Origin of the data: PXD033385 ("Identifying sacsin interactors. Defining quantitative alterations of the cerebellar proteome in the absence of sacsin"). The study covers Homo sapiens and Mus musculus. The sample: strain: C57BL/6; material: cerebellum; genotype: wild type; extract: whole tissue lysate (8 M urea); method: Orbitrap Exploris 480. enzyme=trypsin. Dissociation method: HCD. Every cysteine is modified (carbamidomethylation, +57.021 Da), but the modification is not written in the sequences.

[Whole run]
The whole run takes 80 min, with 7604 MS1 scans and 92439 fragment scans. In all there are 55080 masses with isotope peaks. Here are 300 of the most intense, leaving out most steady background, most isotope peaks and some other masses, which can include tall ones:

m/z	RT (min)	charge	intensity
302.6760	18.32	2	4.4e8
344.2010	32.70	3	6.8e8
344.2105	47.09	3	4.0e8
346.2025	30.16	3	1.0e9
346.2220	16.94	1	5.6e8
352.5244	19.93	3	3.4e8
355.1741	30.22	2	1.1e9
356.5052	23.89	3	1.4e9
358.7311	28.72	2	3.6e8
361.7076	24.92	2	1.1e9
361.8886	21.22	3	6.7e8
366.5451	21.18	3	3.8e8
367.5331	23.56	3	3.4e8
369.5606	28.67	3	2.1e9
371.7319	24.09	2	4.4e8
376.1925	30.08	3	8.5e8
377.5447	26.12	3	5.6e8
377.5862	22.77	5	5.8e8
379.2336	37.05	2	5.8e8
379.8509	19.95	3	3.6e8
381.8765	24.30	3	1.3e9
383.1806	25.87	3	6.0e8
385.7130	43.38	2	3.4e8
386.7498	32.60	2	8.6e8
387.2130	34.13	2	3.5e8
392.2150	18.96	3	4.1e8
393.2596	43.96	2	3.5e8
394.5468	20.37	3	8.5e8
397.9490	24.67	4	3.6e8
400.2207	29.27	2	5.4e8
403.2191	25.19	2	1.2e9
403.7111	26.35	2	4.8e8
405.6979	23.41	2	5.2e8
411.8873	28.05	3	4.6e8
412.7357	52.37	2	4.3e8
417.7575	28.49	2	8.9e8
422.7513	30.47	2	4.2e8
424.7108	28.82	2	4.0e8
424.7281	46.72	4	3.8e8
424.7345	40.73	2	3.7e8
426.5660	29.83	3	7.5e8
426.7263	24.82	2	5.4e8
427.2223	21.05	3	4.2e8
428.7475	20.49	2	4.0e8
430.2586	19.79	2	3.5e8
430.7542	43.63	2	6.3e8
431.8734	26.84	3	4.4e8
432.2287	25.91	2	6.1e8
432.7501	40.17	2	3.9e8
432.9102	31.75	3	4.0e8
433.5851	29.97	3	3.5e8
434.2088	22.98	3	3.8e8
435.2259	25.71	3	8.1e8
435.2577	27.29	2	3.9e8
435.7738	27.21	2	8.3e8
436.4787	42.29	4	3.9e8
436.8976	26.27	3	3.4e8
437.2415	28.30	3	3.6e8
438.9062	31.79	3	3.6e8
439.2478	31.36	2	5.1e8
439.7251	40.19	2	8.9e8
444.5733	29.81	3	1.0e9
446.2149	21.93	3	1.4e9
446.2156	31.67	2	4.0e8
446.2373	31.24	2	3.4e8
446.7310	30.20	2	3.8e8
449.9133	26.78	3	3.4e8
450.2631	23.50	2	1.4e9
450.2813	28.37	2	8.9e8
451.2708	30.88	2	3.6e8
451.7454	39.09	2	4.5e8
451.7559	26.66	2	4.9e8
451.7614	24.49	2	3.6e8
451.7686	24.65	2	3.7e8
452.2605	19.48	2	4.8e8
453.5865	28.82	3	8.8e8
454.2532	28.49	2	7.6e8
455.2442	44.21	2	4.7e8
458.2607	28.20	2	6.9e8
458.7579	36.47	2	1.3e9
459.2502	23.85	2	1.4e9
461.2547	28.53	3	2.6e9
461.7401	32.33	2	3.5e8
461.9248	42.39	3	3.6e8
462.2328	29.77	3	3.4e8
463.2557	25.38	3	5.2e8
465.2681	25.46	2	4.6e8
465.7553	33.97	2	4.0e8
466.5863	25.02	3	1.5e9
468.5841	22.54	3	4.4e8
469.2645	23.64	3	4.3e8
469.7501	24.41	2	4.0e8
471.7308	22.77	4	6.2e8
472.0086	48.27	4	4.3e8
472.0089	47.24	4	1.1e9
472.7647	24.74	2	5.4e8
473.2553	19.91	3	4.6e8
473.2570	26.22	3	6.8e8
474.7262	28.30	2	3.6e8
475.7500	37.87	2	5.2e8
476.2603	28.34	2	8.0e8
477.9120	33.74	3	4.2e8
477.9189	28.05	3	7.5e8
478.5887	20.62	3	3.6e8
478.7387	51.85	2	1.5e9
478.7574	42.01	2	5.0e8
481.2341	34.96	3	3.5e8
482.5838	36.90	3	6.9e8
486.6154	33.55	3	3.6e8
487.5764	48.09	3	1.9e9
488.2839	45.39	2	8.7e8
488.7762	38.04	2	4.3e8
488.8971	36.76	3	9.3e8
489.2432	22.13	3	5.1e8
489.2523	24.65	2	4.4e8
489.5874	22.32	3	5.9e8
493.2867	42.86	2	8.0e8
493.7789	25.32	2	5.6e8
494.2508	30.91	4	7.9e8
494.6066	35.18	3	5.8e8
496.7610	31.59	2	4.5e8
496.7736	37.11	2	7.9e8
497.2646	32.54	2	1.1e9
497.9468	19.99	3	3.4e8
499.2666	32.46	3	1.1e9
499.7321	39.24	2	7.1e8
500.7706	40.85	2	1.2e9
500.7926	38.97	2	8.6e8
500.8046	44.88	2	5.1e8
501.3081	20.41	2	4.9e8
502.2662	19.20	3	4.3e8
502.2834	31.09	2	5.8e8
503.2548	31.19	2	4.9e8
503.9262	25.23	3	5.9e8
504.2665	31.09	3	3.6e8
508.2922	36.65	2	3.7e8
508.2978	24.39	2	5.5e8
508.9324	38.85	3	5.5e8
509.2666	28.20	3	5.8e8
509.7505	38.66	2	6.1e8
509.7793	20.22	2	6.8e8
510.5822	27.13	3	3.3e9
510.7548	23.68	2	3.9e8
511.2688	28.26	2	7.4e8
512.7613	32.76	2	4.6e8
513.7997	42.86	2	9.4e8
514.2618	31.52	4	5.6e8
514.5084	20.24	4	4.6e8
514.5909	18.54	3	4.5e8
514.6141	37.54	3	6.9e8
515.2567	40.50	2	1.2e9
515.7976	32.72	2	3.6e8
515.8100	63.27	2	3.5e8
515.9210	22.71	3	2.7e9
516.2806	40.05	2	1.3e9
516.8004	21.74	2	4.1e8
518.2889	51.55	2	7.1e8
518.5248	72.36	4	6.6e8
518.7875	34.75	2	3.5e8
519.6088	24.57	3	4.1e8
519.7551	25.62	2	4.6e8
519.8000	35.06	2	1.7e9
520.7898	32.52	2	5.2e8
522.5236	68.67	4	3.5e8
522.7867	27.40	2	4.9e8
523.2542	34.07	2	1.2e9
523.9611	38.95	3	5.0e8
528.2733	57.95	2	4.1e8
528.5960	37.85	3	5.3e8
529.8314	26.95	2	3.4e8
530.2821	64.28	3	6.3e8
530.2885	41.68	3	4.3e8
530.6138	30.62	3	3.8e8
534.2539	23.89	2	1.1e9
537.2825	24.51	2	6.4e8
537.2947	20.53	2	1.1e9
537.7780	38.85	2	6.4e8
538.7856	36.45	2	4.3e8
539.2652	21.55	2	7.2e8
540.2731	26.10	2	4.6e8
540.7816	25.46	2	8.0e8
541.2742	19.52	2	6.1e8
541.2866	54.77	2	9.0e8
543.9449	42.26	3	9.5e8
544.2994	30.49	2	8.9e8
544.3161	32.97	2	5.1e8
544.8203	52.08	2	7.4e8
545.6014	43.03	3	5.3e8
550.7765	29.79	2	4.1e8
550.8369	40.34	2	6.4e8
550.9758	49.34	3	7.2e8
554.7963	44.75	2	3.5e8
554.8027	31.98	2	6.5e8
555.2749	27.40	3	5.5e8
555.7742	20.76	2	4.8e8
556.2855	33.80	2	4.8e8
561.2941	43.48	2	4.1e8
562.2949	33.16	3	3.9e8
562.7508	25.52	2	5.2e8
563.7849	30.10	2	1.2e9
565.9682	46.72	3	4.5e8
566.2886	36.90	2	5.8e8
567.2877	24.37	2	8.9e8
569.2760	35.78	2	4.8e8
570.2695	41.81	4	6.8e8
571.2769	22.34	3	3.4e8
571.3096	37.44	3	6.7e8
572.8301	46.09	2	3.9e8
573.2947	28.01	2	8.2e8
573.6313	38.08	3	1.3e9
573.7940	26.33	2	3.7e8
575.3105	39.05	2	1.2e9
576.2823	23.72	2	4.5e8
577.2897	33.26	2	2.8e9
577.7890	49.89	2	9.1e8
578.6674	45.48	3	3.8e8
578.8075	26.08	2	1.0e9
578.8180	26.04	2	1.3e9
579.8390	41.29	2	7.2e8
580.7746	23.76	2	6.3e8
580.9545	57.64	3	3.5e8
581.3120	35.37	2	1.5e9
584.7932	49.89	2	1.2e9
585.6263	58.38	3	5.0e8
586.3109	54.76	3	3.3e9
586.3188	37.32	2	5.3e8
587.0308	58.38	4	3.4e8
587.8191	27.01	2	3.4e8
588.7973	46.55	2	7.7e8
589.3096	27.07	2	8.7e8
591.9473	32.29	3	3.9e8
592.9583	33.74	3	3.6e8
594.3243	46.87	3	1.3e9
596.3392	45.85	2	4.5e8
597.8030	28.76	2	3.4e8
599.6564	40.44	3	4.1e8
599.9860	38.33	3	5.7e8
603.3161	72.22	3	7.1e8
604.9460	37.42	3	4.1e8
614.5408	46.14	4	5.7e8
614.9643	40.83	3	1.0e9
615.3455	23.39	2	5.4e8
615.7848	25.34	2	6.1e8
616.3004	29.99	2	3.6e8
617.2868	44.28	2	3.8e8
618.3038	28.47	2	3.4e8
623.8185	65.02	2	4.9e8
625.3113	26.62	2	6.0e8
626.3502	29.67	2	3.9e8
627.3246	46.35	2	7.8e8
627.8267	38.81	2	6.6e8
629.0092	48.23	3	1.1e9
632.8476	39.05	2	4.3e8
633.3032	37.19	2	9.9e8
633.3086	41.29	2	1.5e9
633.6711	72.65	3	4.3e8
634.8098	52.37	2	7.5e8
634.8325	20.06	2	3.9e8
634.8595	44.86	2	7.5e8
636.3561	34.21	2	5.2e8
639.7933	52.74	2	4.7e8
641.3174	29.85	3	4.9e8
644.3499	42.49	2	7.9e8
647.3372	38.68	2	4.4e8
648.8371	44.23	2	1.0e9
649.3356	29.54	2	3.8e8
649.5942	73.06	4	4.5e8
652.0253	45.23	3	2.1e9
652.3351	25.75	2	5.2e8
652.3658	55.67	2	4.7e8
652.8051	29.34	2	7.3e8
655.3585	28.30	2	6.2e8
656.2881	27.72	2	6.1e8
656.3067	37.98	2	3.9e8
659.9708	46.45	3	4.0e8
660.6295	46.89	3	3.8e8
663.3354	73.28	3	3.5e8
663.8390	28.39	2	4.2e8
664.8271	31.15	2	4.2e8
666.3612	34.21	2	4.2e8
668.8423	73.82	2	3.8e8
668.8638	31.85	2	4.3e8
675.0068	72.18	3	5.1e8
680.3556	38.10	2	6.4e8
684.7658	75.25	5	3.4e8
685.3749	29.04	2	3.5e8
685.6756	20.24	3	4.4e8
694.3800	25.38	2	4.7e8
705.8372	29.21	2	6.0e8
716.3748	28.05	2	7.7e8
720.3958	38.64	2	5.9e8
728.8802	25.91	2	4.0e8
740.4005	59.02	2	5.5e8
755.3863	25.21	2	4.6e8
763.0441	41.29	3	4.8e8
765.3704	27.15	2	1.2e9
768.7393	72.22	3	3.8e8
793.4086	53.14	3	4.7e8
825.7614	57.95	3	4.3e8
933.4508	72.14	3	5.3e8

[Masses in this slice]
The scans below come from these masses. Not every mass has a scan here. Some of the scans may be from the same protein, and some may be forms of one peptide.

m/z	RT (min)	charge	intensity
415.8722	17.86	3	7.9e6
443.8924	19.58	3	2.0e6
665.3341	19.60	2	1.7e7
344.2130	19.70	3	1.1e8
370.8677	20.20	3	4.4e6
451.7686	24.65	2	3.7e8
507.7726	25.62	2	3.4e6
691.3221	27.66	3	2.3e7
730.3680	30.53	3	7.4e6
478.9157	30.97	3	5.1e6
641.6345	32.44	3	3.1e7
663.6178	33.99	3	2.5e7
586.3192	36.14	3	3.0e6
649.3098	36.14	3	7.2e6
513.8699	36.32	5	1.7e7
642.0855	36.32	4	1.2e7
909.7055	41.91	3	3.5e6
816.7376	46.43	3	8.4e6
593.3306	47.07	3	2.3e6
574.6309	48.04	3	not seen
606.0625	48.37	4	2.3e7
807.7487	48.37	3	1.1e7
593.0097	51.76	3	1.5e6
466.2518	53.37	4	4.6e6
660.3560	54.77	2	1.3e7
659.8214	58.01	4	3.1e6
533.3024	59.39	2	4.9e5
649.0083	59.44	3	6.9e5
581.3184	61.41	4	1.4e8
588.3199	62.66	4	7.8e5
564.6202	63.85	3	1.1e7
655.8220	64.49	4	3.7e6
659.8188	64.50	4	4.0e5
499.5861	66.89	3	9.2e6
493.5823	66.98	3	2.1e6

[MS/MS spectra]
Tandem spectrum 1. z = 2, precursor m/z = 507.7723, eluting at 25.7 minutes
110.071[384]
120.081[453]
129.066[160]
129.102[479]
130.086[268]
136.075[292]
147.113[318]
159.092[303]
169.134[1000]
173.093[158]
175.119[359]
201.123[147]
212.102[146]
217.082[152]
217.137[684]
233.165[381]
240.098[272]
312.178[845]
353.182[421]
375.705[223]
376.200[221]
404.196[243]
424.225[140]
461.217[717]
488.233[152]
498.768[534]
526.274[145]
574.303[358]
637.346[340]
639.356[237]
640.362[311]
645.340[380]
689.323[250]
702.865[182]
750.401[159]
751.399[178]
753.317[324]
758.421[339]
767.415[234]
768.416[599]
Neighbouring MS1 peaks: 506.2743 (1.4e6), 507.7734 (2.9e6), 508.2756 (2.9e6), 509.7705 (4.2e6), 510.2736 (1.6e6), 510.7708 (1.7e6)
Putative peptide: QQLAIGPCK, near certain
From: Arf-GAP with GTPase, ANK repeat and PH domain-containing protein 3 (Agap3, Q8VHH5)
Ions assigned: y1-H2O (129.102), y1-NH3 (130.086), y1 (147.113), b2-NH3 (240.098), b3-NH3 (353.182), y3 (404.196), y4 (461.217), precursor-H2O 2+ (498.768), y5 (574.303), y6 (645.340), y7 (758.421)

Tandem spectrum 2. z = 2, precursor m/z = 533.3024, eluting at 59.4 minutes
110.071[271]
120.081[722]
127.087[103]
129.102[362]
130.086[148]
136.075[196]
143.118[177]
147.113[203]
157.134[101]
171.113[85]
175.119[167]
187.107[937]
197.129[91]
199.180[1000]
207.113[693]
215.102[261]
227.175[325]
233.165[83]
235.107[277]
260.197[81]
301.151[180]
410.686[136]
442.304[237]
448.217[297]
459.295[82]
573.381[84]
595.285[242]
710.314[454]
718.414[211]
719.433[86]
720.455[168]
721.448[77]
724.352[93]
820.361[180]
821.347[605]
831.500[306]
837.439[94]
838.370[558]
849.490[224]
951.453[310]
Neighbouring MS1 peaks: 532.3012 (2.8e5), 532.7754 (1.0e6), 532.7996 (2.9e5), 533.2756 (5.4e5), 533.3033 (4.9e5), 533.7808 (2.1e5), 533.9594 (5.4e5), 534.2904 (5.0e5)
Putative peptide: SFLFEPVVK, near certain
From: Serine/threonine-protein phosphatase 4 regulatory subunit 3A (Ppp4r3a, Q6P2K6)
Ions assigned: immonium F (120.081), y1-H2O (129.102), y1-NH3 (130.086), y1 (147.113), a2 (207.113), b2 (235.107), y4 (442.304), y6 (718.414), y7 (831.500)

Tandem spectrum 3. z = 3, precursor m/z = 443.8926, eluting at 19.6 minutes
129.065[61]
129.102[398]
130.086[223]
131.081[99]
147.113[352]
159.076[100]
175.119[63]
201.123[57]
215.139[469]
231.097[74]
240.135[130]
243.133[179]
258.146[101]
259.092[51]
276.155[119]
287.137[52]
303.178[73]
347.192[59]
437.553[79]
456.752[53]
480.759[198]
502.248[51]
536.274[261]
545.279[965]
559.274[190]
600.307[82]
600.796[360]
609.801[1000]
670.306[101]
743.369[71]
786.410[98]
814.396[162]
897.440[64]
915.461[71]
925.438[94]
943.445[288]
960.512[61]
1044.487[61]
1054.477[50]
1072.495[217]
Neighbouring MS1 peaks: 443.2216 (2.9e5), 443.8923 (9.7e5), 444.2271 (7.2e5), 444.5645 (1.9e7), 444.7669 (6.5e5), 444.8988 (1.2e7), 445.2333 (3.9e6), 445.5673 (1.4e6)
Putative peptide: GTVTGQVQGPEEK, near certain
From: Acylphosphatase-2 (Acyp2, P56375)
Ions assigned: y1-H2O (129.102), y1-NH3 (130.086), a2 (131.081), y1 (147.113), b2 (159.076), b3-H2O (240.135), b3 (258.146), y2 (276.155), TGQ internal (287.137), y4 (502.248), y5 (559.274), y6-NH3 (670.306), y7 (786.410), y8-NH3 (897.440)

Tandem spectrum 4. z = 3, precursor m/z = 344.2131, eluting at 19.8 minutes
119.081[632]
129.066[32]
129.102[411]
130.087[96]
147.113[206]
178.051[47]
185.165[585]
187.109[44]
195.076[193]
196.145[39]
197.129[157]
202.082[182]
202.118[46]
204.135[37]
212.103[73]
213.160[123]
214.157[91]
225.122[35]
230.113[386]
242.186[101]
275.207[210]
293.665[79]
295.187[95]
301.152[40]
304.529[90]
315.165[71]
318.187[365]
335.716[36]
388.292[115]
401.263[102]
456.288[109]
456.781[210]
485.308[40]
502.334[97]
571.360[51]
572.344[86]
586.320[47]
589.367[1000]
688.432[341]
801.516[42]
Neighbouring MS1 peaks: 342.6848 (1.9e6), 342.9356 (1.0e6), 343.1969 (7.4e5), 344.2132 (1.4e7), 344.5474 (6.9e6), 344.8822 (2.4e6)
Putative peptide: TQLVSNLKK, near certain
From: Aspartate aminotransferase, mitochondrial (Got2, P05202)
Ions assigned: y1-H2O (129.102), y1-NH3 (130.087), y1 (147.113), LV-CO internal (185.165), VS internal (187.109), SN internal (202.082), a2 (202.118), b2-H2O (212.103), LV internal (213.160), b2 (230.113), LK internal (242.186), y2 (275.207), y5 2+ (295.187), VSN internal (301.152), SNL internal (315.165), y6-H2O 2+ (335.716), y3 (388.292), y7 2+ (401.263), y8-H2O 2+ (456.288), y8-NH3 2+ (456.781), y4-NH3 (485.308), y4 (502.334), y5-H2O (571.360), y5-NH3 (572.344), y5 (589.367), y6 (688.432), y7 (801.516)

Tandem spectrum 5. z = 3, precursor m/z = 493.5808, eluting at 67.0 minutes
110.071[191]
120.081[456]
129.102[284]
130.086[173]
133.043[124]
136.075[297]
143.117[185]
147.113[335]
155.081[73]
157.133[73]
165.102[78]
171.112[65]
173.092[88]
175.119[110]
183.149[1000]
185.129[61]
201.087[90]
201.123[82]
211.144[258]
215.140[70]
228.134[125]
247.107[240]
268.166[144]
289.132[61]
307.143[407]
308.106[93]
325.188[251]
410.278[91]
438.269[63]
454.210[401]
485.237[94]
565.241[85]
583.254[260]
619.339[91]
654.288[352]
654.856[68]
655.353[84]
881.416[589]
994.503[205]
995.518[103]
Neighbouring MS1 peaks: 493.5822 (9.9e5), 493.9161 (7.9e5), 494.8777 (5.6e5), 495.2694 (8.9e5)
Putative peptide: (-18.01)-EYLPIGGLAEFCK, likely
From: Aspartate aminotransferase, mitochondrial (Got2, P05202), if the peptide is right
Ions assigned: immonium F (120.081), y1-H2O (129.102), y1-NH3 (130.086), immonium C(cam) (133.043), immonium Y (136.075), IG-CO internal (143.117), y1 (147.113), LA-CO internal (157.133), IG internal (171.112), AE-CO internal (173.092), LP-CO internal (183.149), LA internal (185.129), AE internal (201.087), LP internal (211.144), IGG internal (228.134), a2 (247.107), PIG internal (268.166), y2-H2O (289.132), y2 (307.143), FC internal (308.106), PIGG internal (325.188), PIGGL internal (438.269), y3 (454.210), b4 (485.237), y4-H2O (565.241), y4 (583.254), y5 (654.288), b6 (655.353), y8 (881.416), y9 (994.503)

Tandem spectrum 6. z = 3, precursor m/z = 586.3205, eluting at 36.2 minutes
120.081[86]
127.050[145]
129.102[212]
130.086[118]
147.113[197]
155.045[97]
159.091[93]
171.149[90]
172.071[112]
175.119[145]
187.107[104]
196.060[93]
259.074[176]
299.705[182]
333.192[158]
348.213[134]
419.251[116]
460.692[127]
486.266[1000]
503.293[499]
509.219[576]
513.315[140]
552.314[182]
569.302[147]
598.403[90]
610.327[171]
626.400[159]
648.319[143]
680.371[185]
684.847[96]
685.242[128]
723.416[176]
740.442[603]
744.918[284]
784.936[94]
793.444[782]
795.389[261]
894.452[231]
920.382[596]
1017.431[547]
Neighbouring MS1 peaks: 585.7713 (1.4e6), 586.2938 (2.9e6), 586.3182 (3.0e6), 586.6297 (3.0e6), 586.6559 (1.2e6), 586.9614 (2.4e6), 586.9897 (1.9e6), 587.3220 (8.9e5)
Putative peptide: GNPPRLQSNIQYITR, near certain
From: Rab5 GDP/GTP exchange factor (Rabgef1, Q9JM13)
Ions assigned: b2-NH3 (155.045), b2 (172.071), y1 (175.119), y4 (552.314), y5 (680.371), b12 2+ (684.847), y12 2+ (744.918), y13-NH3 2+ (784.936), y6 (793.444)
Another precursor seems to contribute: RKVEINPPDDMEWK (3+), giving y1 (147.113), y2 (333.192), b4 (513.315), b5 (626.400), b6 (740.442), y7 (920.382), y8 (1017.431)

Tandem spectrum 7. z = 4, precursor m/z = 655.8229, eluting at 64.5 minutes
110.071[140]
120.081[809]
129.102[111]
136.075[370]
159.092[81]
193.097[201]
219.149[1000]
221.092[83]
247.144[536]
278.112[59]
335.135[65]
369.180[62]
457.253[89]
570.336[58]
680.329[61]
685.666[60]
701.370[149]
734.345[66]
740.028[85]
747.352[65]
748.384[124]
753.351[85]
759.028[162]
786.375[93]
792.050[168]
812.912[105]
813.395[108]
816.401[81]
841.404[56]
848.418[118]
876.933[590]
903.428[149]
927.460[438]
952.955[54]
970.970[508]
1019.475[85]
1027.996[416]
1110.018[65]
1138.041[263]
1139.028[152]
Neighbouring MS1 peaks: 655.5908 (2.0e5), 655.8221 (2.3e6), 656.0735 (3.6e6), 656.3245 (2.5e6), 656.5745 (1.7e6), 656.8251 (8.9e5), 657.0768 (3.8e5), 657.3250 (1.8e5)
Putative peptide: VFVGYNSTGAELRHWSDMLANPR, near certain
From: Synaptotagmin-1 (Syt1, P46096)
Ions assigned: immonium H (110.071), immonium F (120.081), immonium Y (136.075), immonium W (159.092), GY-CO internal (193.097), a2 (219.149), GY internal (221.092), b2 (247.144), YN internal (278.112), GYN internal (335.135), y4 (457.253), y5 (570.336), b6 (680.329), y18 3+ (685.666), y6 (701.370), y19 3+ (740.028), y12 2+ (748.384), y20 3+ (759.028), y21 3+ (792.050), y13 2+ (812.912), y7 (816.401), y14 2+ (848.418), y15 2+ (876.933), y8 (903.428), y16 2+ (927.460), y17 2+ (970.970), y18-NH3 2+ (1019.475), y18 2+ (1027.996), y20 2+ (1138.041)

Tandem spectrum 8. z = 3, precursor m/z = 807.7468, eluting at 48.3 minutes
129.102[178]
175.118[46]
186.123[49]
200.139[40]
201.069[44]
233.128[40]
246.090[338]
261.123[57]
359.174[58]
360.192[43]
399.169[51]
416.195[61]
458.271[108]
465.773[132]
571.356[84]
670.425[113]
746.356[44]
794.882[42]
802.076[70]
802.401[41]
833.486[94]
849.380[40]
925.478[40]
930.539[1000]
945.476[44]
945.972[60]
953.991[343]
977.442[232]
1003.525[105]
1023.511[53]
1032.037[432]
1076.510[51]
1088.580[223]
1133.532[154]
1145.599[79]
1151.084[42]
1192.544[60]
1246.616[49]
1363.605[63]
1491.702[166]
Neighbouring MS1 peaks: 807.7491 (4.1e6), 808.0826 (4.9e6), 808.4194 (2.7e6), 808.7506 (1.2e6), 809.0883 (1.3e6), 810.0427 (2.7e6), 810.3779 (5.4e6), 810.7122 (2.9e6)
Putative peptide: MNLGVGAYRDDNGKPYVLPSVR, near certain
From: Aspartate aminotransferase, mitochondrial (Got2, P05202)
Ions assigned: y1 (175.118), GK internal (186.123), PY-CO internal (233.128), b2 (246.090), PY internal (261.123), b3 (359.174), PYV internal (360.192), b4-NH3 (399.169), b4 (416.195), y4 (458.271), y8 2+ (465.773), y5 (571.356), y6 (670.425), b14 2+ (746.356), b15 2+ (794.882), precursor-NH3 3+ (802.076), y7 (833.486), y16 2+ (925.478), y8 (930.539), y17 2+ (953.991), y18 2+ (1003.525), y19 2+ (1032.037), y20 2+ (1088.580), y21 2+ (1145.599), b11 (1192.544), b13 (1363.605), b14 (1491.702)

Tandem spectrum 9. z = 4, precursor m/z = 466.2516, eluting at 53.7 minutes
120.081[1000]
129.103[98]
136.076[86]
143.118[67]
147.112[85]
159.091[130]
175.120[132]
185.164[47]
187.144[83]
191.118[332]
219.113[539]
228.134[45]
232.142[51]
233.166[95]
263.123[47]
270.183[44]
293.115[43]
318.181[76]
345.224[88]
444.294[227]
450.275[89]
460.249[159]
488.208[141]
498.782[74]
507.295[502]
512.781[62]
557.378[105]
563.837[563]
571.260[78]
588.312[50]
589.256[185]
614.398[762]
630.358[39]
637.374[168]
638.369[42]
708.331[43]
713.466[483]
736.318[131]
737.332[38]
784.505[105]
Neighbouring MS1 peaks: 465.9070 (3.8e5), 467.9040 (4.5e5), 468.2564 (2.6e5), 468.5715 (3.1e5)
Putative peptide: ERSDTFINLREVLNR, near certain
From: Calpain-2 catalytic subunit (Capn2, O08529)
Ions assigned: immonium F (120.081), y1 (175.120), IN internal (228.134), y7 2+ (450.275), b4 (488.208), y8-NH3 2+ (498.782), y8 2+ (507.295), y9 2+ (563.837), b5 (589.256), y5 (630.358), y10 2+ (637.374), a6 (708.331), b6 (736.318)

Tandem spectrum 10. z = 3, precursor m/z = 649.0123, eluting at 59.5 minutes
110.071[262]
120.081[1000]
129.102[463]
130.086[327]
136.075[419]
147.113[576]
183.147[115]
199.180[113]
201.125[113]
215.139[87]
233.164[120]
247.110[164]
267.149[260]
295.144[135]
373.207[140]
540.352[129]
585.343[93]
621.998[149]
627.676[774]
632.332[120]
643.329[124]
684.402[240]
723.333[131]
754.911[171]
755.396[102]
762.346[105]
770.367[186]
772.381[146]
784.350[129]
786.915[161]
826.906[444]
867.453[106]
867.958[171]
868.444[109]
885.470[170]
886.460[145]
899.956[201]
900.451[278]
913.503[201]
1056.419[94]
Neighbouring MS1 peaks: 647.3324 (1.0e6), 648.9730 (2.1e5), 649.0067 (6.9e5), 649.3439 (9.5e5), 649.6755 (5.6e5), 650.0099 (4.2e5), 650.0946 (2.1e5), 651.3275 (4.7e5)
Putative peptide: SIRDLVTQM(+15.99)INREPEK, near certain
From: Phosphoinositide 3-kinase regulatory subunit 4 (Pik3r4, Q8VD65)
Ions assigned: y1-H2O (129.102), y1-NH3 (130.086), y1 (147.113), b2 (201.125), y3 (373.207), b5 (585.343), precursor-CH4SO 3+ (627.676), precursor-NH3 3+ (643.329), b6 (684.402), y6 (772.381), b13 2+ (786.915), y7-H2O (867.453), y7-NH3 (868.444), y7 (885.470), b15 2+ (899.956), b15 2+ isotope (900.451), b8 (913.503)

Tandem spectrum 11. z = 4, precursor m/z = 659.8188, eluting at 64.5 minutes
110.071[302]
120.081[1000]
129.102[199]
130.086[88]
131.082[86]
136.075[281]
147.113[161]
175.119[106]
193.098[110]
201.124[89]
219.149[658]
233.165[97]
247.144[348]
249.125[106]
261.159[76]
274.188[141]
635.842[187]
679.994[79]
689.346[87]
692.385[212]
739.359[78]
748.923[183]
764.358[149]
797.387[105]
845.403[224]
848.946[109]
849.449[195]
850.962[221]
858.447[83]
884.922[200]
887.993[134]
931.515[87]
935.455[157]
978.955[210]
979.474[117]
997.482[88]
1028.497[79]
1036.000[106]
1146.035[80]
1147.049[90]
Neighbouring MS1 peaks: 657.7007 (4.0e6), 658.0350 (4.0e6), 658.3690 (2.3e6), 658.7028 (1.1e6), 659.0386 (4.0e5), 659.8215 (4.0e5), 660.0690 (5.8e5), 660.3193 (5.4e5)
Putative peptide: VFVGYNSTGAELRHWSDM(+15.99)LANPR, long shot
From: Synaptotagmin-1 (Syt1, P46096), if the peptide is right
Ions assigned: immonium H (110.071), immonium F (120.081), immonium Y (136.075), y1 (175.119), a2 (219.149), b2 (247.144), b13-NH3 2+ (689.346), y20 3+ (764.358), y21 3+ (797.387), y15 2+ (884.922), y16 2+ (935.455), y18 2+ (1036.000), y20 2+ (1146.035)

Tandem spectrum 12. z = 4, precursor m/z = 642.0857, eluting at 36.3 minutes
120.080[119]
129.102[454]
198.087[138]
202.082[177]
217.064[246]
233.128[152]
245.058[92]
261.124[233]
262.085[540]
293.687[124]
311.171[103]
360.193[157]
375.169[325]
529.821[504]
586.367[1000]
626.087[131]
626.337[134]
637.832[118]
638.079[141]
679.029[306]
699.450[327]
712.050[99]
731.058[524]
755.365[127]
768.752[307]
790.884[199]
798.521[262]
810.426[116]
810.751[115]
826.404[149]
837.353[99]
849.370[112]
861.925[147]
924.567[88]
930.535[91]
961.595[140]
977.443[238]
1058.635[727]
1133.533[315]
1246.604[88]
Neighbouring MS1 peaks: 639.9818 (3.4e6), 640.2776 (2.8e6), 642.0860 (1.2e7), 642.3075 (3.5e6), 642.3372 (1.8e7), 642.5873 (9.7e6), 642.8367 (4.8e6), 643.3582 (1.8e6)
Putative peptide: M(+15.99)NLGVGAYRDDNGKPYVLPSVRK, very likely
From: Aspartate aminotransferase, mitochondrial (Got2, P05202)
Ions assigned: y1-H2O (129.102), b2-CH4SO (198.087), PY-CO internal (233.128), b2-NH3 (245.058), PY internal (261.124), b2 (262.085), y5 2+ (293.687), b3-CH4SO (311.171), PYV internal (360.193), b3 (375.169), y9 2+ (529.821), y5 (586.367), precursor-CH4SO 4+ (626.087), precursor-CH4SO 4+ isotope (626.337), precursor-NH3 4+ (637.832), precursor-NH3 4+ isotope (638.079), y18 3+ (679.029), y6 (699.450), y19 3+ (712.050), y20 3+ (731.058), y21 3+ (768.752), y7 (798.521), y9 (1058.635)

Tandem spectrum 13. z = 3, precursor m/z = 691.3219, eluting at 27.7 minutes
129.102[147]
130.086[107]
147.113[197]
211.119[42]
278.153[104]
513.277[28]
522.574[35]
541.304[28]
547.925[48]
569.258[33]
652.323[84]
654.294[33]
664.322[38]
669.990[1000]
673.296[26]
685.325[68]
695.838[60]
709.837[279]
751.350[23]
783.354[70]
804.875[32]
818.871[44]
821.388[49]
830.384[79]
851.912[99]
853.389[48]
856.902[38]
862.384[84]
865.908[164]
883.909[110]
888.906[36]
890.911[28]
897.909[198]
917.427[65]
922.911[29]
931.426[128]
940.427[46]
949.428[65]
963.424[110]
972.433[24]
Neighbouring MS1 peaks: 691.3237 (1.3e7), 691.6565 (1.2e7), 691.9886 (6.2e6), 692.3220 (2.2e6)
Putative peptide: ARLAEQAERYDDM(+15.99)ASAMK, near certain
From: 14-3-3 protein eta (Ywhah, P68510)
Ions assigned: y1-H2O (129.102), y1-NH3 (130.086), y1 (147.113), b2-NH3 (211.119), y2 (278.153), b9 2+ (513.277), b5 (541.304), b11 2+ (652.323), y6 (654.294), precursor-CH4SO 3+ (669.990), b12 2+ (709.837), b13 2+ (783.354), b14 2+ (818.871), b15-H2O 2+ (853.389), b15 2+ (862.384), b16-H2O 2+ (888.906), y16-CH4SO 2+ (890.911), b16 2+ (897.909), y16 2+ (922.911), b17 2+ (963.424)

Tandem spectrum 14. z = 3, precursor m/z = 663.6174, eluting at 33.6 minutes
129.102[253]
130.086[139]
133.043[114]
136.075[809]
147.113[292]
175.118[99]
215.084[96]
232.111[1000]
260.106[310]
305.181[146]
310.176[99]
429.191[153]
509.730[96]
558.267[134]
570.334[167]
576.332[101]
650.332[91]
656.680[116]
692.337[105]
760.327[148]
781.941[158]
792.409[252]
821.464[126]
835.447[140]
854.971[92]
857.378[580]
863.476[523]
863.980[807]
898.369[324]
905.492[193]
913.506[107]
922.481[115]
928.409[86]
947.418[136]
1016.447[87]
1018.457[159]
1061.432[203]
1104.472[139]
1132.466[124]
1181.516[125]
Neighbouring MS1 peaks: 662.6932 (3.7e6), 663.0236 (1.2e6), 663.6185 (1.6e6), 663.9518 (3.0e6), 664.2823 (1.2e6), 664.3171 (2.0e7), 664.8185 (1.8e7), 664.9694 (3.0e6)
Putative peptide: YRDNYEGYAPSDGYYR, very likely
From: Synaptic vesicle glycoprotein 2B (Sv2b, Q8BG39)
Ions assigned: immonium Y (136.075), y1 (175.118), y7 2+ (429.191), y4 (558.267), y6 (760.327), y7 (857.378), b7 (898.369), y8 (928.409), b8 (1061.432), a9 (1104.472), b9 (1132.466)
Another precursor seems to contribute: CVYYRKPLLESGTLGTK (3+), giving y1 (147.113), b2 (260.106), y3 (305.181), y6 (576.332), y8 (792.409), y9 (905.492)

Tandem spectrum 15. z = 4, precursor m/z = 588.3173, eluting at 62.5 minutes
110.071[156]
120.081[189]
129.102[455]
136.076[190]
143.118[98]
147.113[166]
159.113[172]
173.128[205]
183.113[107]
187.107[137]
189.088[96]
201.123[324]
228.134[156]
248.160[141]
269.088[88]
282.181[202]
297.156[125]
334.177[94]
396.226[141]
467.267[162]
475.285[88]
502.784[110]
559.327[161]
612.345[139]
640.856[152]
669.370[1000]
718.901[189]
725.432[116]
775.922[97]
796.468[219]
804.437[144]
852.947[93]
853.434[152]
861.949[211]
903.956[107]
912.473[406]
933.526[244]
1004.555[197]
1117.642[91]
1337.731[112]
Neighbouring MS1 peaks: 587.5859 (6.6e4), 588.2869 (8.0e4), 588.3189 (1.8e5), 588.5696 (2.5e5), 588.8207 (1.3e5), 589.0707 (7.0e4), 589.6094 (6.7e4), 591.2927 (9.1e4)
Putative peptide: ISVAGVTS(+27.99)GNVGYLAHAIHQVTK, very likely
From: Aspartate aminotransferase, mitochondrial (Got2, P05202)
Ions assigned: immonium H (110.071), y1-H2O (129.102), immonium Y (136.076), y1 (147.113), SV-CO internal (159.113), a2 (173.128), b2-H2O (183.113), SV internal (187.107), b2 (201.123), QV internal (228.134), y2 (248.160), b3-H2O (282.181), GYL internal (334.177), y8 2+ (467.267), y4 (475.285), y9 2+ (502.784), y10 2+ (559.327), y5 (612.345), y11 2+ (640.856), y12 2+ (669.370), y13 2+ (718.901), y6 (725.432), y14 2+ (775.922), y7 (796.468), y15 2+ (804.437), y16-H2O 2+ (852.947), y16-NH3 2+ (853.434), y16 2+ (861.949), y17-NH3 2+ (903.956), y17 2+ (912.473), y8 (933.526), y9 (1004.555), y10 (1117.642), y12 (1337.731)

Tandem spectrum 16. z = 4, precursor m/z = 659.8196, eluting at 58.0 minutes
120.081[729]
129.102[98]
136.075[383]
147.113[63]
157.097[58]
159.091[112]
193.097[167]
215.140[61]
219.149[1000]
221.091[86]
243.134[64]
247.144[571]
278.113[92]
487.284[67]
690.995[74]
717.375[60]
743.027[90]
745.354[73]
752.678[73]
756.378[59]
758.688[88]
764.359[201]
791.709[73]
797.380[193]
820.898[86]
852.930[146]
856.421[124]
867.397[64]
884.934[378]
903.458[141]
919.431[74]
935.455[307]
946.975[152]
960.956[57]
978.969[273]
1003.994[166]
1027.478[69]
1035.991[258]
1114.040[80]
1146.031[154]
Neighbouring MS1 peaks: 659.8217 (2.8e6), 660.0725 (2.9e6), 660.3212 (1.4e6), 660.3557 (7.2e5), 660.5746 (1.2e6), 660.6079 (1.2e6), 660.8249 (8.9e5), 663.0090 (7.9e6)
Relative to scan 7, this peptide measures about 15.99 Da heavier. Shared peaks include that scan's b2. Moved by the same mass, divided by the ion's charge: that scan's y8 to 919.431, y12 2+ to 756.378, y13 2+ to 820.898, y14 2+ to 856.421, y15 2+ to 884.934.
Putative peptide: VFVGYNSTGAELRHWSDM(+15.99)LANPR, near certain
From: Synaptotagmin-1 (Syt1, P46096)
Ions assigned: immonium F (120.081), VG-CO internal (129.102), immonium Y (136.075), VG internal (157.097), immonium W (159.091), GY-CO internal (193.097), EL-CO internal (215.140), a2 (219.149), GY internal (221.091), EL internal (243.134), b2 (247.144), YN internal (278.113), y18 3+ (690.995), y6 (717.375), y19 3+ (745.354), y12 2+ (756.378), y20 3+ (764.359), y21 3+ (797.380), y13 2+ (820.898), y15-CH4SO 2+ (852.930), y14 2+ (856.421), y15 2+ (884.934), y16-CH4SO 2+ (903.458), y8 (919.431), y16 2+ (935.455), y17-CH4SO 2+ (946.975), y17 2+ (978.969), y18-CH4SO 2+ (1003.994), y18-NH3 2+ (1027.478), y18 2+ (1035.991), y20-CH4SO 2+ (1114.040), y20 2+ (1146.031)

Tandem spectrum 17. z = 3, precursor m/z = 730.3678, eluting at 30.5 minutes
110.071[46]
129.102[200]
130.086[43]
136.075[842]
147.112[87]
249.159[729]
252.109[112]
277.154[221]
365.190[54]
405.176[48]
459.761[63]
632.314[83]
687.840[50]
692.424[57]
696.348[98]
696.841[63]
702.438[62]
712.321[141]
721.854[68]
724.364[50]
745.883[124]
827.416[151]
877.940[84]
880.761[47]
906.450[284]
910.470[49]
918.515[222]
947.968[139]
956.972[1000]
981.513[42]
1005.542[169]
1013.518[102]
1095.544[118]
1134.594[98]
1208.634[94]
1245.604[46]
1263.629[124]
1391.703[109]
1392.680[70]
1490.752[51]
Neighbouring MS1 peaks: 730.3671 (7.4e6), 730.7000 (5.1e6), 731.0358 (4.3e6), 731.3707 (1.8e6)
Putative peptide: YLTGTYVQEESPEGGRFKK, near certain
From: Arf-GAP with GTPase, ANK repeat and PH domain-containing protein 3 (Agap3, Q8VHH5) (or a close relative)
Ions assigned: y1-H2O (129.102), y1-NH3 (130.086), immonium Y (136.075), y1 (147.112), a2 (249.159), b2 (277.154), y8 2+ (459.761), y11 2+ (632.314), y12-NH3 2+ (687.840), y6 (692.424), y12 2+ (696.348), precursor-H2O 3+ (724.364), y13 2+ (745.883), y14 2+ (827.416), y15 2+ (877.940), y16 2+ (906.450), y8 (918.515), y17-H2O 2+ (947.968), y17 2+ (956.972), y9 (1005.542), y18 2+ (1013.518), y10 (1134.594), y11 (1263.629), y12 (1391.703), y13 (1490.752)

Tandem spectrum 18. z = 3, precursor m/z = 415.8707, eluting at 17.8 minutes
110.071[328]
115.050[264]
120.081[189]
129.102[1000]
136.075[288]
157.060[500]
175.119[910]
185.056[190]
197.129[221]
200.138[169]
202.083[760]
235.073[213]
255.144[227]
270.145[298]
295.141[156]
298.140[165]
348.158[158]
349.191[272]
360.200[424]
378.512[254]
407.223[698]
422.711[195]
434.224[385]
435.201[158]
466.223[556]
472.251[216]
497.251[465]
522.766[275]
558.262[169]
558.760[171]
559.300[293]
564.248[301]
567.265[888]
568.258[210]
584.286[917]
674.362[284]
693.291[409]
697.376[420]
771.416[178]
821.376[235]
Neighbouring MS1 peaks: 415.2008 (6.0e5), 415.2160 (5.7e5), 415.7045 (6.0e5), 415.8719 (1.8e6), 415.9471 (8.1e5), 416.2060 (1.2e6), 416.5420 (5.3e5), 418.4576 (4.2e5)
Putative peptide: SNLSM(+15.99)ISHGQR, near certain
From: STE20-related kinase adapter protein alpha (Strada, Q3UUJ4)
Ions assigned: immonium H (110.071), y1 (175.119), b2-NH3 (185.056), b2 (202.083), SM(+15.99) internal (235.073), b3-NH3 (298.140), LSM(+15.99) internal (348.158), y6 2+ (349.191), y3 (360.200), y7 2+ (422.711), y8-CH4SO 2+ (434.224), b8-NH3 2+ (435.201), y8 2+ (466.223), y4 (497.251), y9 2+ (522.766), y5-NH3 (567.265), y5 (584.286), y6 (697.376)

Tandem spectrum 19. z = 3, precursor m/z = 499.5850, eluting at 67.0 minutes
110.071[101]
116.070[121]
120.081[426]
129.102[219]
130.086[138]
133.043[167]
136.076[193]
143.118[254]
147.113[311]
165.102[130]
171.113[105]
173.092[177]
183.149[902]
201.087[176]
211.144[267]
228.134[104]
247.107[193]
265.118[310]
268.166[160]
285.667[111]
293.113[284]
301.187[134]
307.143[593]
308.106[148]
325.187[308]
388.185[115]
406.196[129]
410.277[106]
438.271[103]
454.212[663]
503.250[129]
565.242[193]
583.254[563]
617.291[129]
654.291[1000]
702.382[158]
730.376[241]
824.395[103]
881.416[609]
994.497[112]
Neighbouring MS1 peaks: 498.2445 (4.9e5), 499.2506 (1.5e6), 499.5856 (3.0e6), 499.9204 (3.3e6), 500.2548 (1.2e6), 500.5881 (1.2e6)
Putative peptide: EYLPIGGLAEFCK, near certain
From: Aspartate aminotransferase, mitochondrial (Got2, P05202)
Ions assigned: immonium F (120.081), y1-H2O (129.102), y1-NH3 (130.086), immonium C(cam) (133.043), immonium Y (136.076), IG-CO internal (143.118), y1 (147.113), IG internal (171.113), AE-CO internal (173.092), LP-CO internal (183.149), AE internal (201.087), LP internal (211.144), IGG internal (228.134), a2 (265.118), PIG internal (268.166), b2 (293.113), y2 (307.143), FC internal (308.106), PIGG internal (325.187), b3-H2O (388.185), b3 (406.196), PIGGL internal (438.271), y3 (454.212), b4 (503.250), y4-H2O (565.242), y4 (583.254), y5 (654.291), a7 (702.382), b7 (730.376), y7 (824.395), y8 (881.416), y9 (994.497)

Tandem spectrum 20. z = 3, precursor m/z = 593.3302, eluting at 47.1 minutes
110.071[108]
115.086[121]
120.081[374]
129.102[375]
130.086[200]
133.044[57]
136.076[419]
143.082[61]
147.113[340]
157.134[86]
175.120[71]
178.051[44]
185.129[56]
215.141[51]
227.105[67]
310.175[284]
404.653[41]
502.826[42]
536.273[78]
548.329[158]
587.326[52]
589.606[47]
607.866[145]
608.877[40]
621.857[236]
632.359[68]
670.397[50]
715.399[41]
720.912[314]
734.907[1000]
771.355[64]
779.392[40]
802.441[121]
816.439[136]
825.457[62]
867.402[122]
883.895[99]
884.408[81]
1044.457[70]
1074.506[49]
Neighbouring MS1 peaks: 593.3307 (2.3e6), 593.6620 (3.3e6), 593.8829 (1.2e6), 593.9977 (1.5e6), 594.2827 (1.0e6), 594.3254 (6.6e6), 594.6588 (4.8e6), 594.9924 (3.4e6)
Putative peptide: IRRIPLSVCFPEYK, very likely
From: Guanine nucleotide-binding protein G(z) subunit alpha (Gnaz, O70443)
Ions assigned: immonium F (120.081), y1-H2O (129.102), y1-NH3 (130.086), immonium C(cam) (133.044), immonium Y (136.076), y1 (147.113), y2 (310.175), y4 (536.273), b9 2+ (548.329), precursor-H2O 3+ (587.326), b10 2+ (621.857), b11 2+ (670.397), b12 2+ (734.907), b13 2+ (816.439)

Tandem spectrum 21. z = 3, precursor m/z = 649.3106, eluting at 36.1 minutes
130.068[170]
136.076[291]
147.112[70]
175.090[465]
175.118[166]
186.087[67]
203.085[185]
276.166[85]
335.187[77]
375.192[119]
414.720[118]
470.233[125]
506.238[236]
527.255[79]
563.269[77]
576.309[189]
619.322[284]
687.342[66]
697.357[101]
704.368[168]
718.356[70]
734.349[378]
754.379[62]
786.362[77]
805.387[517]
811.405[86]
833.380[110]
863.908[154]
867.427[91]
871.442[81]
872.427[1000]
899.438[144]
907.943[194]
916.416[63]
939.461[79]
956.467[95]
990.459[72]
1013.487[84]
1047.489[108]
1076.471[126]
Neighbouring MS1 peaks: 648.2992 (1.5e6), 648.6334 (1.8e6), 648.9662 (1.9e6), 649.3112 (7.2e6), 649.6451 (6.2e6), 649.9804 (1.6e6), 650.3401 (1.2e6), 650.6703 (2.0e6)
Putative peptide: MAPSRADGLGGQADLMAER, near certain
From: Synaptic vesicle glycoprotein 2B (Sv2b, Q8BG39)
Ions assigned: a2 (175.090), y1 (175.118), GQ internal (186.087), b2 (203.085), y3 (375.192), y4 (506.238), PSRAD internal (527.255), y5 (619.322), y6 (734.349), b8 (786.362), y7 (805.387), y17-NH3 2+ (863.908), a9 (871.442), y17 2+ (872.427), b9 (899.438), y18 2+ (907.943), y8-NH3 (916.416), b10 (956.467), y9 (990.459), b11 (1013.487), y10 (1047.489)

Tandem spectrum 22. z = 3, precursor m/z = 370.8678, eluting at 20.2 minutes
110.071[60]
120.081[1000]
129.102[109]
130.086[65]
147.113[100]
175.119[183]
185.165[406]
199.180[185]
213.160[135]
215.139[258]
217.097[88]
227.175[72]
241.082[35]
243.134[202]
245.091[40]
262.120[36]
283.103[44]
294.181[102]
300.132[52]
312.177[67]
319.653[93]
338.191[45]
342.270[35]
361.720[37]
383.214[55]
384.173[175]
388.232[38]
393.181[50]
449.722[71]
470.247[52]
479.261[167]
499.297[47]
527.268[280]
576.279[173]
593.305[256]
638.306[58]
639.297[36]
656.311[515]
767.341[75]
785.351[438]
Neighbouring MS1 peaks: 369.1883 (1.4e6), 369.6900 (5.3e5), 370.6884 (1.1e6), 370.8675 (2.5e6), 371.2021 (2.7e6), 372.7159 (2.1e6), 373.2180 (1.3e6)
Putative peptide: VLLEEGSAHR, near certain
From: Ubiquitin-like protein 4A (Ubl4a, P21126)
Ions assigned: immonium H (110.071), y1 (175.119), a2 (185.165), LL-CO internal (199.180), b2 (213.160), LE-CO internal (215.139), LL internal (227.175), LE internal (243.134), y2 (312.177), y6-H2O 2+ (319.653), y3 (383.214), y7-H2O 2+ (384.173), y7 2+ (393.181), y8 2+ (449.722), y4 (470.247), y5 (527.268), y6-H2O (638.306), y6 (656.311), y7-H2O (767.341), y7 (785.351)

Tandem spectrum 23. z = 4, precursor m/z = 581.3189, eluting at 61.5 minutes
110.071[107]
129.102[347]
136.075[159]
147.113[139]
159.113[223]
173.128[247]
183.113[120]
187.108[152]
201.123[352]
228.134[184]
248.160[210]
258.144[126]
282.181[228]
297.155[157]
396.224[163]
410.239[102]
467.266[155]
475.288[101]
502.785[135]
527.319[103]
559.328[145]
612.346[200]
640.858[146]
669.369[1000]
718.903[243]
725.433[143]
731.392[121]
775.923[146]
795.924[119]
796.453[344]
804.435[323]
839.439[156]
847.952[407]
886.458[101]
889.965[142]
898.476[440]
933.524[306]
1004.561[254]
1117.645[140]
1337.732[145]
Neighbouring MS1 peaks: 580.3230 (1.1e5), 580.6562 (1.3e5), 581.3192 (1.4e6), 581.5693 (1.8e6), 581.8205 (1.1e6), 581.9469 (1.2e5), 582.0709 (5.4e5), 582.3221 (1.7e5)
Relative to scan 15, the neutral mass is about 27.99 Da lighter. Shared peaks include that scan's y10, y10 2+, y11 2+, y12, y12 2+, y13 2+, y14 2+ and y15 2+. Shifted by that mass, divided by the ion's charge: that scan's y16 2+ to 847.952, y17 2+ to 898.476.
Putative peptide: ISVAGVTSGNVGYLAHAIHQVTK, near certain
From: Aspartate aminotransferase, mitochondrial (Got2, P05202)
Ions assigned: immonium H (110.071), y1-H2O (129.102), immonium Y (136.075), y1 (147.113), SV-CO internal (159.113), a2 (173.128), b2-H2O (183.113), SV internal (187.108), b2 (201.123), QV internal (228.134), y2 (248.160), SVA internal (258.144), b3-H2O (282.181), b5-H2O (410.239), y8 2+ (467.266), y4 (475.288), y9 2+ (502.785), b6 (527.319), y10 2+ (559.328), y5 (612.346), y11 2+ (640.858), y12 2+ (669.369), y13 2+ (718.903), y6 (725.433), y14 2+ (775.923), y15-NH3 2+ (795.924), y15 2+ (804.435), y16-NH3 2+ (839.439), y16 2+ (847.952), b10 (886.458), y17-NH3 2+ (889.965), y17 2+ (898.476), y8 (933.524), y9 (1004.561), y10 (1117.645), y12 (1337.732)

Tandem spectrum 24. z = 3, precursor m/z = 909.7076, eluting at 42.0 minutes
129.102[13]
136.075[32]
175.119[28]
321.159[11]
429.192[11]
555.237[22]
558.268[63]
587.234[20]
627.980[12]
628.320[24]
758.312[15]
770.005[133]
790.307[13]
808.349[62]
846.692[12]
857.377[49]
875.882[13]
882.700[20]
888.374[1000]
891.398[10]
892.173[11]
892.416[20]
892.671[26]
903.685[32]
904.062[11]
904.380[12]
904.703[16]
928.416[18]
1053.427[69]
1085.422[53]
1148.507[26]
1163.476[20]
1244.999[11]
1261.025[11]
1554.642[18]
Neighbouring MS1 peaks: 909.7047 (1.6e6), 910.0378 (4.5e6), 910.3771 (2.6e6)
Against scan 14, the neutral mass is about 738.27 Da heavier. Shared peaks include scan 14's y1, y4, y7, y7 2+ and y8.
Putative peptide: (+42.01)-M(+15.99)DDYRYRDNYEGYAPSDGYYR, very likely
From: Synaptic vesicle glycoprotein 2B (Sv2b, Q8BG39)
Ions assigned: immonium Y (136.075), y1 (175.119), y2-NH3 (321.159), y7 2+ (429.192), y4 (558.268), b8 2+ (587.234), y18 3+ (770.005), b11 2+ (790.307), y19 3+ (808.349), y20 3+ (846.692), y7 (857.377), precursor-CH4SO 3+ (888.374), y15-H2O 2+ (904.380), y8 (928.416), b17 2+ (1085.422), y10 (1148.507), y20-NH3 2+ (1261.025), y13 (1554.642)

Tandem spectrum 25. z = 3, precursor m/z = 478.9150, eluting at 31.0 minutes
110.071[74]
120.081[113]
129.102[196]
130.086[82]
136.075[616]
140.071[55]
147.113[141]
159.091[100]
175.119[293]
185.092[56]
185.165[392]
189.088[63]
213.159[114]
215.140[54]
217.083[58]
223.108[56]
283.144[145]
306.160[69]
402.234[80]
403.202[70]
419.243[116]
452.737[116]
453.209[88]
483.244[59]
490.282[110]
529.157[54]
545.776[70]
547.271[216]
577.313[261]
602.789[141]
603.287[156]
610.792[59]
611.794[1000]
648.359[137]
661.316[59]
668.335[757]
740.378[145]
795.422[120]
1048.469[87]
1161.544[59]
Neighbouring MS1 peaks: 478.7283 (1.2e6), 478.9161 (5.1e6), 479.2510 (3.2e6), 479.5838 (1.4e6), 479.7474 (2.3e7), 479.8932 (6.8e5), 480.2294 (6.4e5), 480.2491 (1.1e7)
Putative peptide: VLEQLQRDYDR, near certain
From: Ubiquitin-like protein 4A (Ubl4a, P21126)
Ions assigned: immonium Y (136.075), y1 (175.119), a2 (185.165), b2 (213.159), y3 (453.209), y7 2+ (483.244), y8 2+ (547.271), y9-H2O 2+ (602.789), y9-H2O 2+ isotope (603.287), y9 2+ (611.794), y10 2+ (668.335)

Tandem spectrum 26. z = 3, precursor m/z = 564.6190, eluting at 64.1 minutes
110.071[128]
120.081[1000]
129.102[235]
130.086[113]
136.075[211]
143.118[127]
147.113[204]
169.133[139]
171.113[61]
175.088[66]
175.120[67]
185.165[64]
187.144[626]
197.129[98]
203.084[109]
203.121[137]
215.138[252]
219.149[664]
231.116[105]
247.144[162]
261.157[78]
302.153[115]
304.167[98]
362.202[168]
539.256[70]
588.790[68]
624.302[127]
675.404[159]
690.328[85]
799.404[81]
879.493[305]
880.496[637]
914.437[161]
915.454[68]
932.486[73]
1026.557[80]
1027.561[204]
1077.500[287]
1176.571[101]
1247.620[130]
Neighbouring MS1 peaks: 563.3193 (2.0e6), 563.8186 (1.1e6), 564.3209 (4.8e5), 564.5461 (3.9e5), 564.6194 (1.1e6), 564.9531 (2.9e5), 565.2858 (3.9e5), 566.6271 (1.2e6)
Putative peptide: TLVMAVYDFDRFSK, near certain
From: Synaptotagmin-1 (Syt1, P46096)
Ions assigned: immonium F (120.081), y1-H2O (129.102), y1-NH3 (130.086), immonium Y (136.075), AV-CO internal (143.118), y1 (147.113), AV internal (171.113), MA-CO internal (175.088), a2 (187.144), b2-H2O (197.129), MA internal (203.084), VM-CO internal (203.121), b2 (215.138), VM internal (231.116), VMA internal (302.153), y8 2+ (539.256), y9 2+ (588.790), y10 2+ (624.302), y6 (799.404), y7 (914.437), y8 (1077.500), y9 (1176.571), y10 (1247.620)
Another precursor seems to contribute: VFGFSLITNK (2+), giving b2 (247.144), y2 (261.157), b3 (304.167), y3 (362.202), y6 (675.404), y8 (879.493), y9 (1026.557)

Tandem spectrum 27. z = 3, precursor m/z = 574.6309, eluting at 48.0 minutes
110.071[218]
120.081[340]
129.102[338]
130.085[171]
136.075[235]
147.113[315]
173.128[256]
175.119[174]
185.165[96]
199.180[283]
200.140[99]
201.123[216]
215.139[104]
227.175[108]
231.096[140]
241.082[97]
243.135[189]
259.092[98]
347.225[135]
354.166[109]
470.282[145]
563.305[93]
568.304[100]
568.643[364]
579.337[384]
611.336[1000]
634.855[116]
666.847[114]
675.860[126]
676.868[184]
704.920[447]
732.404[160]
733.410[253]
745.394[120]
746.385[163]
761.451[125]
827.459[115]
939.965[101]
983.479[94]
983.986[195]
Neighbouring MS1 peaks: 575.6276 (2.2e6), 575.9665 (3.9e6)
Putative peptide: EELEPM(+15.99)VFREVTVK, very likely
From: Prolyl endopeptidase (Prep, Q9QUR6)
Ions assigned: immonium F (120.081), y1-H2O (129.102), y1-NH3 (130.085), y1 (147.113), y4-NH3 2+ (215.139), a2 (231.096), b2-H2O (241.082), b2 (259.092), y3 (347.225), b3-H2O (354.166), y10-CH4SO 2+ (579.337), y10 2+ (611.336), y11-H2O 2+ (666.847), y11 2+ (675.860), y12 2+ (732.404)

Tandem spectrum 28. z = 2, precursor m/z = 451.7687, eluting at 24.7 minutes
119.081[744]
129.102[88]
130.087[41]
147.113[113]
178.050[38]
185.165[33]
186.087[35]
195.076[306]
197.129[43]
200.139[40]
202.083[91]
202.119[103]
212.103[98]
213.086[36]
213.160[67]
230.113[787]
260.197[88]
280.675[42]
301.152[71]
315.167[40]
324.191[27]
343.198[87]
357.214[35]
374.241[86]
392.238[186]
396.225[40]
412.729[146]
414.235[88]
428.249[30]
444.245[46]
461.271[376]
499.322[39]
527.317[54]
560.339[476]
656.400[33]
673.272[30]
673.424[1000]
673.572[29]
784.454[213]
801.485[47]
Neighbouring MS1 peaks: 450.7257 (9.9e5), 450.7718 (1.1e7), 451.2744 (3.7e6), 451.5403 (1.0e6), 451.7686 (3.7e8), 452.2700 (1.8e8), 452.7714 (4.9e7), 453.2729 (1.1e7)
Relative to scan 4, the neutral mass is about 128.09 Da lighter. Shared peaks include scan 4's b2 and y1. Moved by the same mass: scan 4's y3 to 260.197 (y2 here), y4 to 374.241 (y3 here), y5 to 461.271 (y4 here), y6 to 560.339 (y5 here), y7 to 673.424 (y6 here).
Putative peptide: TQLVSNLK, near certain
From: Aspartate aminotransferase, mitochondrial (Got2, P05202)
Ions assigned: y1-H2O (129.102), y1-NH3 (130.087), y1 (147.113), LV-CO internal (185.165), SN internal (202.083), a2 (202.119), b2-H2O (212.103), b2-NH3 (213.086), LV internal (213.160), b2 (230.113), y2 (260.197), y5 2+ (280.675), VSN internal (301.152), SNL internal (315.167), b3 (343.198), y3-NH3 (357.214), y3 (374.241), y7-H2O 2+ (392.238), LVSN internal (414.235), QLVS internal (428.249), y4-NH3 (444.245), y4 (461.271), y5 (560.339), y6-NH3 (656.400), y6 (673.424), y7-NH3 (784.454), y7 (801.485)

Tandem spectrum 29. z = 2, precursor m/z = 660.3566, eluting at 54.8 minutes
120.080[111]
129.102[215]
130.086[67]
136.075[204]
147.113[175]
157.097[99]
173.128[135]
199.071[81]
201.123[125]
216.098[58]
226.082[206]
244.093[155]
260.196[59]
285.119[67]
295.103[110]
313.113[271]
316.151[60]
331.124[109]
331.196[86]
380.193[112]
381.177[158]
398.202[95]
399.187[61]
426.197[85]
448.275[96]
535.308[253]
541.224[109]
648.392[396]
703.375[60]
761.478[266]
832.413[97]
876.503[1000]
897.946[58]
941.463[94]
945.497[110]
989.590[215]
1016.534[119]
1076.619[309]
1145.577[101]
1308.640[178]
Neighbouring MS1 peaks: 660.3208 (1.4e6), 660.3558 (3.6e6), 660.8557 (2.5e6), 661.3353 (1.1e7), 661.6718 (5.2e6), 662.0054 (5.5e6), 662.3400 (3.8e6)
Putative peptide: ENSIDILSSTIK, near certain
From: CXXC motif containing zinc binding protein (Czib, Q8BHG2)
Ions assigned: y1-H2O (129.102), y1-NH3 (130.086), y1 (147.113), SI-CO internal (173.128), SI internal (201.123), a2 (216.098), b2-H2O (226.082), b2 (244.093), y2 (260.196), b3-H2O (313.113), SID internal (316.151), b3 (331.124), b4-H2O (426.197), y4 (448.275), y5 (535.308), b5-H2O (541.224), y6 (648.392), y7 (761.478), y8 (876.503), b9-H2O (941.463), y9 (989.590), y10 (1076.619)

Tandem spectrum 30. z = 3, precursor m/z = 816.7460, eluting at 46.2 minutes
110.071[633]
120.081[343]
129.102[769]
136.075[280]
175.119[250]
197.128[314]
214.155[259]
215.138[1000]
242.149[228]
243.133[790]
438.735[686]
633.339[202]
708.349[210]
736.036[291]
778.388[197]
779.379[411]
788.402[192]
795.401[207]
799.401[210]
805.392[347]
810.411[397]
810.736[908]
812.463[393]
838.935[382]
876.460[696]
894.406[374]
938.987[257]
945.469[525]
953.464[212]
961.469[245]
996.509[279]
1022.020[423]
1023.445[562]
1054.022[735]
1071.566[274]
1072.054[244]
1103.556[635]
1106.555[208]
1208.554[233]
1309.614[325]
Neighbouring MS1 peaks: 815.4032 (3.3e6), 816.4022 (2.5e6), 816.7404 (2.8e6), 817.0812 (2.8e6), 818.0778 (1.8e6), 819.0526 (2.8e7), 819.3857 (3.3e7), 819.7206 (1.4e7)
Putative peptide: ELVDDSITNVKKDDPM(+15.99)LLSSGR, very likely
From: Protein-L-isoaspartate(D-aspartate) O-methyltransferase (Pcmt1, P23506)
Ions assigned: y1 (175.119), a2 (215.138), b2 (243.133), y8 2+ (438.735), y20 3+ (736.036), y8-CH4SO (812.463), y15 2+ (838.935), y8 (876.460), y17 2+ (938.987), y18 2+ (996.509), b18 2+ (1022.020), y19 2+ (1054.022), y20 2+ (1103.556)

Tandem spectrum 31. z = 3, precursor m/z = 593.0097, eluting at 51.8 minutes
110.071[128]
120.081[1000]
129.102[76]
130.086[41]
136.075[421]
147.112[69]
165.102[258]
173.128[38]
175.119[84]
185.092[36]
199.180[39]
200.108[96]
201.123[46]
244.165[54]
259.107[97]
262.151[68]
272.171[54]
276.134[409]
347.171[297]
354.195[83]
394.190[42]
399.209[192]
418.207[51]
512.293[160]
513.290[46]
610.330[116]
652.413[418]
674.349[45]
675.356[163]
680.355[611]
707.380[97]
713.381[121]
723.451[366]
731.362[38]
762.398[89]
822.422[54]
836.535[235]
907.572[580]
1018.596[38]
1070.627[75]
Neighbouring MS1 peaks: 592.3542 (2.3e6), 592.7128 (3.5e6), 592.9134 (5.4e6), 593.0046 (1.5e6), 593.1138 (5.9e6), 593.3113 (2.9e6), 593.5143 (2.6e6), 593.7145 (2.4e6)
Putative peptide: unidentified

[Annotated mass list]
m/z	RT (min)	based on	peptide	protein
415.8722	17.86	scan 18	SNLSM(+15.99)ISHGQR	Strada
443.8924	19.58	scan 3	GTVTGQVQGPEEK	Acyp2
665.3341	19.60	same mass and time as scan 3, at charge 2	GTVTGQVQGPEEK	Acyp2
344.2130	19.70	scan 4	TQLVSNLKK	Got2
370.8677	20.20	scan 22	VLLEEGSAHR	Ubl4a
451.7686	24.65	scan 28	TQLVSNLK	Got2
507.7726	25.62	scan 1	QQLAIGPCK	Agap3
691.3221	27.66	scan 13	ARLAEQAERYDDM(+15.99)ASAMK	Ywhah
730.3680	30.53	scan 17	YLTGTYVQEESPEGGRFKK	Agap3 (or a close relative)
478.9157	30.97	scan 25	VLEQLQRDYDR	Ubl4a
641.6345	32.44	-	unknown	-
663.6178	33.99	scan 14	YRDNYEGYAPSDGYYR	Sv2b
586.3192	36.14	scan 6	GNPPRLQSNIQYITR	Rabgef1
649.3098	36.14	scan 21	MAPSRADGLGGQADLMAER	Sv2b
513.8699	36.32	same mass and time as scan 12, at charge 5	M(+15.99)NLGVGAYRDDNGKPYVLPSVRK	Got2
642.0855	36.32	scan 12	M(+15.99)NLGVGAYRDDNGKPYVLPSVRK	Got2
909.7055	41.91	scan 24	(+42.01)-M(+15.99)DDYRYRDNYEGYAPSDGYYR	Sv2b
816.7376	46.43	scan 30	ELVDDSITNVKKDDPM(+15.99)LLSSGR	Pcmt1
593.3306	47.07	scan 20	IRRIPLSVCFPEYK	Gnaz
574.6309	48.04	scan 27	EELEPM(+15.99)VFREVTVK	Prep
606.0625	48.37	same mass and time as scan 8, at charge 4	MNLGVGAYRDDNGKPYVLPSVR	Got2
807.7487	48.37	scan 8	MNLGVGAYRDDNGKPYVLPSVR	Got2
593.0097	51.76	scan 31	unknown	-
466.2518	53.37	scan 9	ERSDTFINLREVLNR	Capn2
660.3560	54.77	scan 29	ENSIDILSSTIK	Czib
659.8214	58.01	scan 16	VFVGYNSTGAELRHWSDM(+15.99)LANPR	Syt1
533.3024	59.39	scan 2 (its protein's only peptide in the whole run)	SFLFEPVVK	Ppp4r3a (rests on one peptide)
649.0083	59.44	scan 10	SIRDLVTQM(+15.99)INREPEK	Pik3r4
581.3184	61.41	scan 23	ISVAGVTSGNVGYLAHAIHQVTK	Got2
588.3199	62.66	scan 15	ISVAGVTS(+27.99)GNVGYLAHAIHQVTK	Got2
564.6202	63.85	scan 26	TLVMAVYDFDRFSK	Syt1
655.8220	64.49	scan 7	VFVGYNSTGAELRHWSDMLANPR	Syt1
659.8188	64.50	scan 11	VFVGYNSTGAELRHWSDM(+15.99)LANPR (only a guess)	Syt1, if the peptide is right
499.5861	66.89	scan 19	EYLPIGGLAEFCK	Got2
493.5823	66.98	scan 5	(-18.01)-EYLPIGGLAEFCK (uncertain)	Got2, if the peptide is right

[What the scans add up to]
- Scans 1 and 17: 2 peptides of Arf-GAP with GTPase, ANK repeat and PH domain-containing protein 3 (Agap3, Q8VHH5). These scans cover residues 146-164 and 291-299 of its 910 residues. 1 of the peptides could also come from a close relative.
- Scans 4, 8, 12, 15, 19, 23 and 28: 6 peptides of Aspartate aminotransferase, mitochondrial (Got2, P05202). These scans cover residues 60-82, 95-107, 356-364 and 408-430 of its 430 residues. Scan 5 may belong here too.
- Scans 7, 16 and 26: 2 peptides of Synaptotagmin-1 (Syt1, P46096). These scans cover residues 223-236 and 376-398 of its 421 residues. Scan 11 may belong here too.
- Scans 14, 21 and 24: 3 peptides of Synaptic vesicle glycoprotein 2B (Sv2b, Q8BG39). These scans cover residues 1-21 and 66-84 of its 683 residues.
- Scans 22 and 25: 2 peptides of Ubiquitin-like protein 4A (Ubl4a, P21126). These scans cover residues 77-86 and 115-125 of its 157 residues.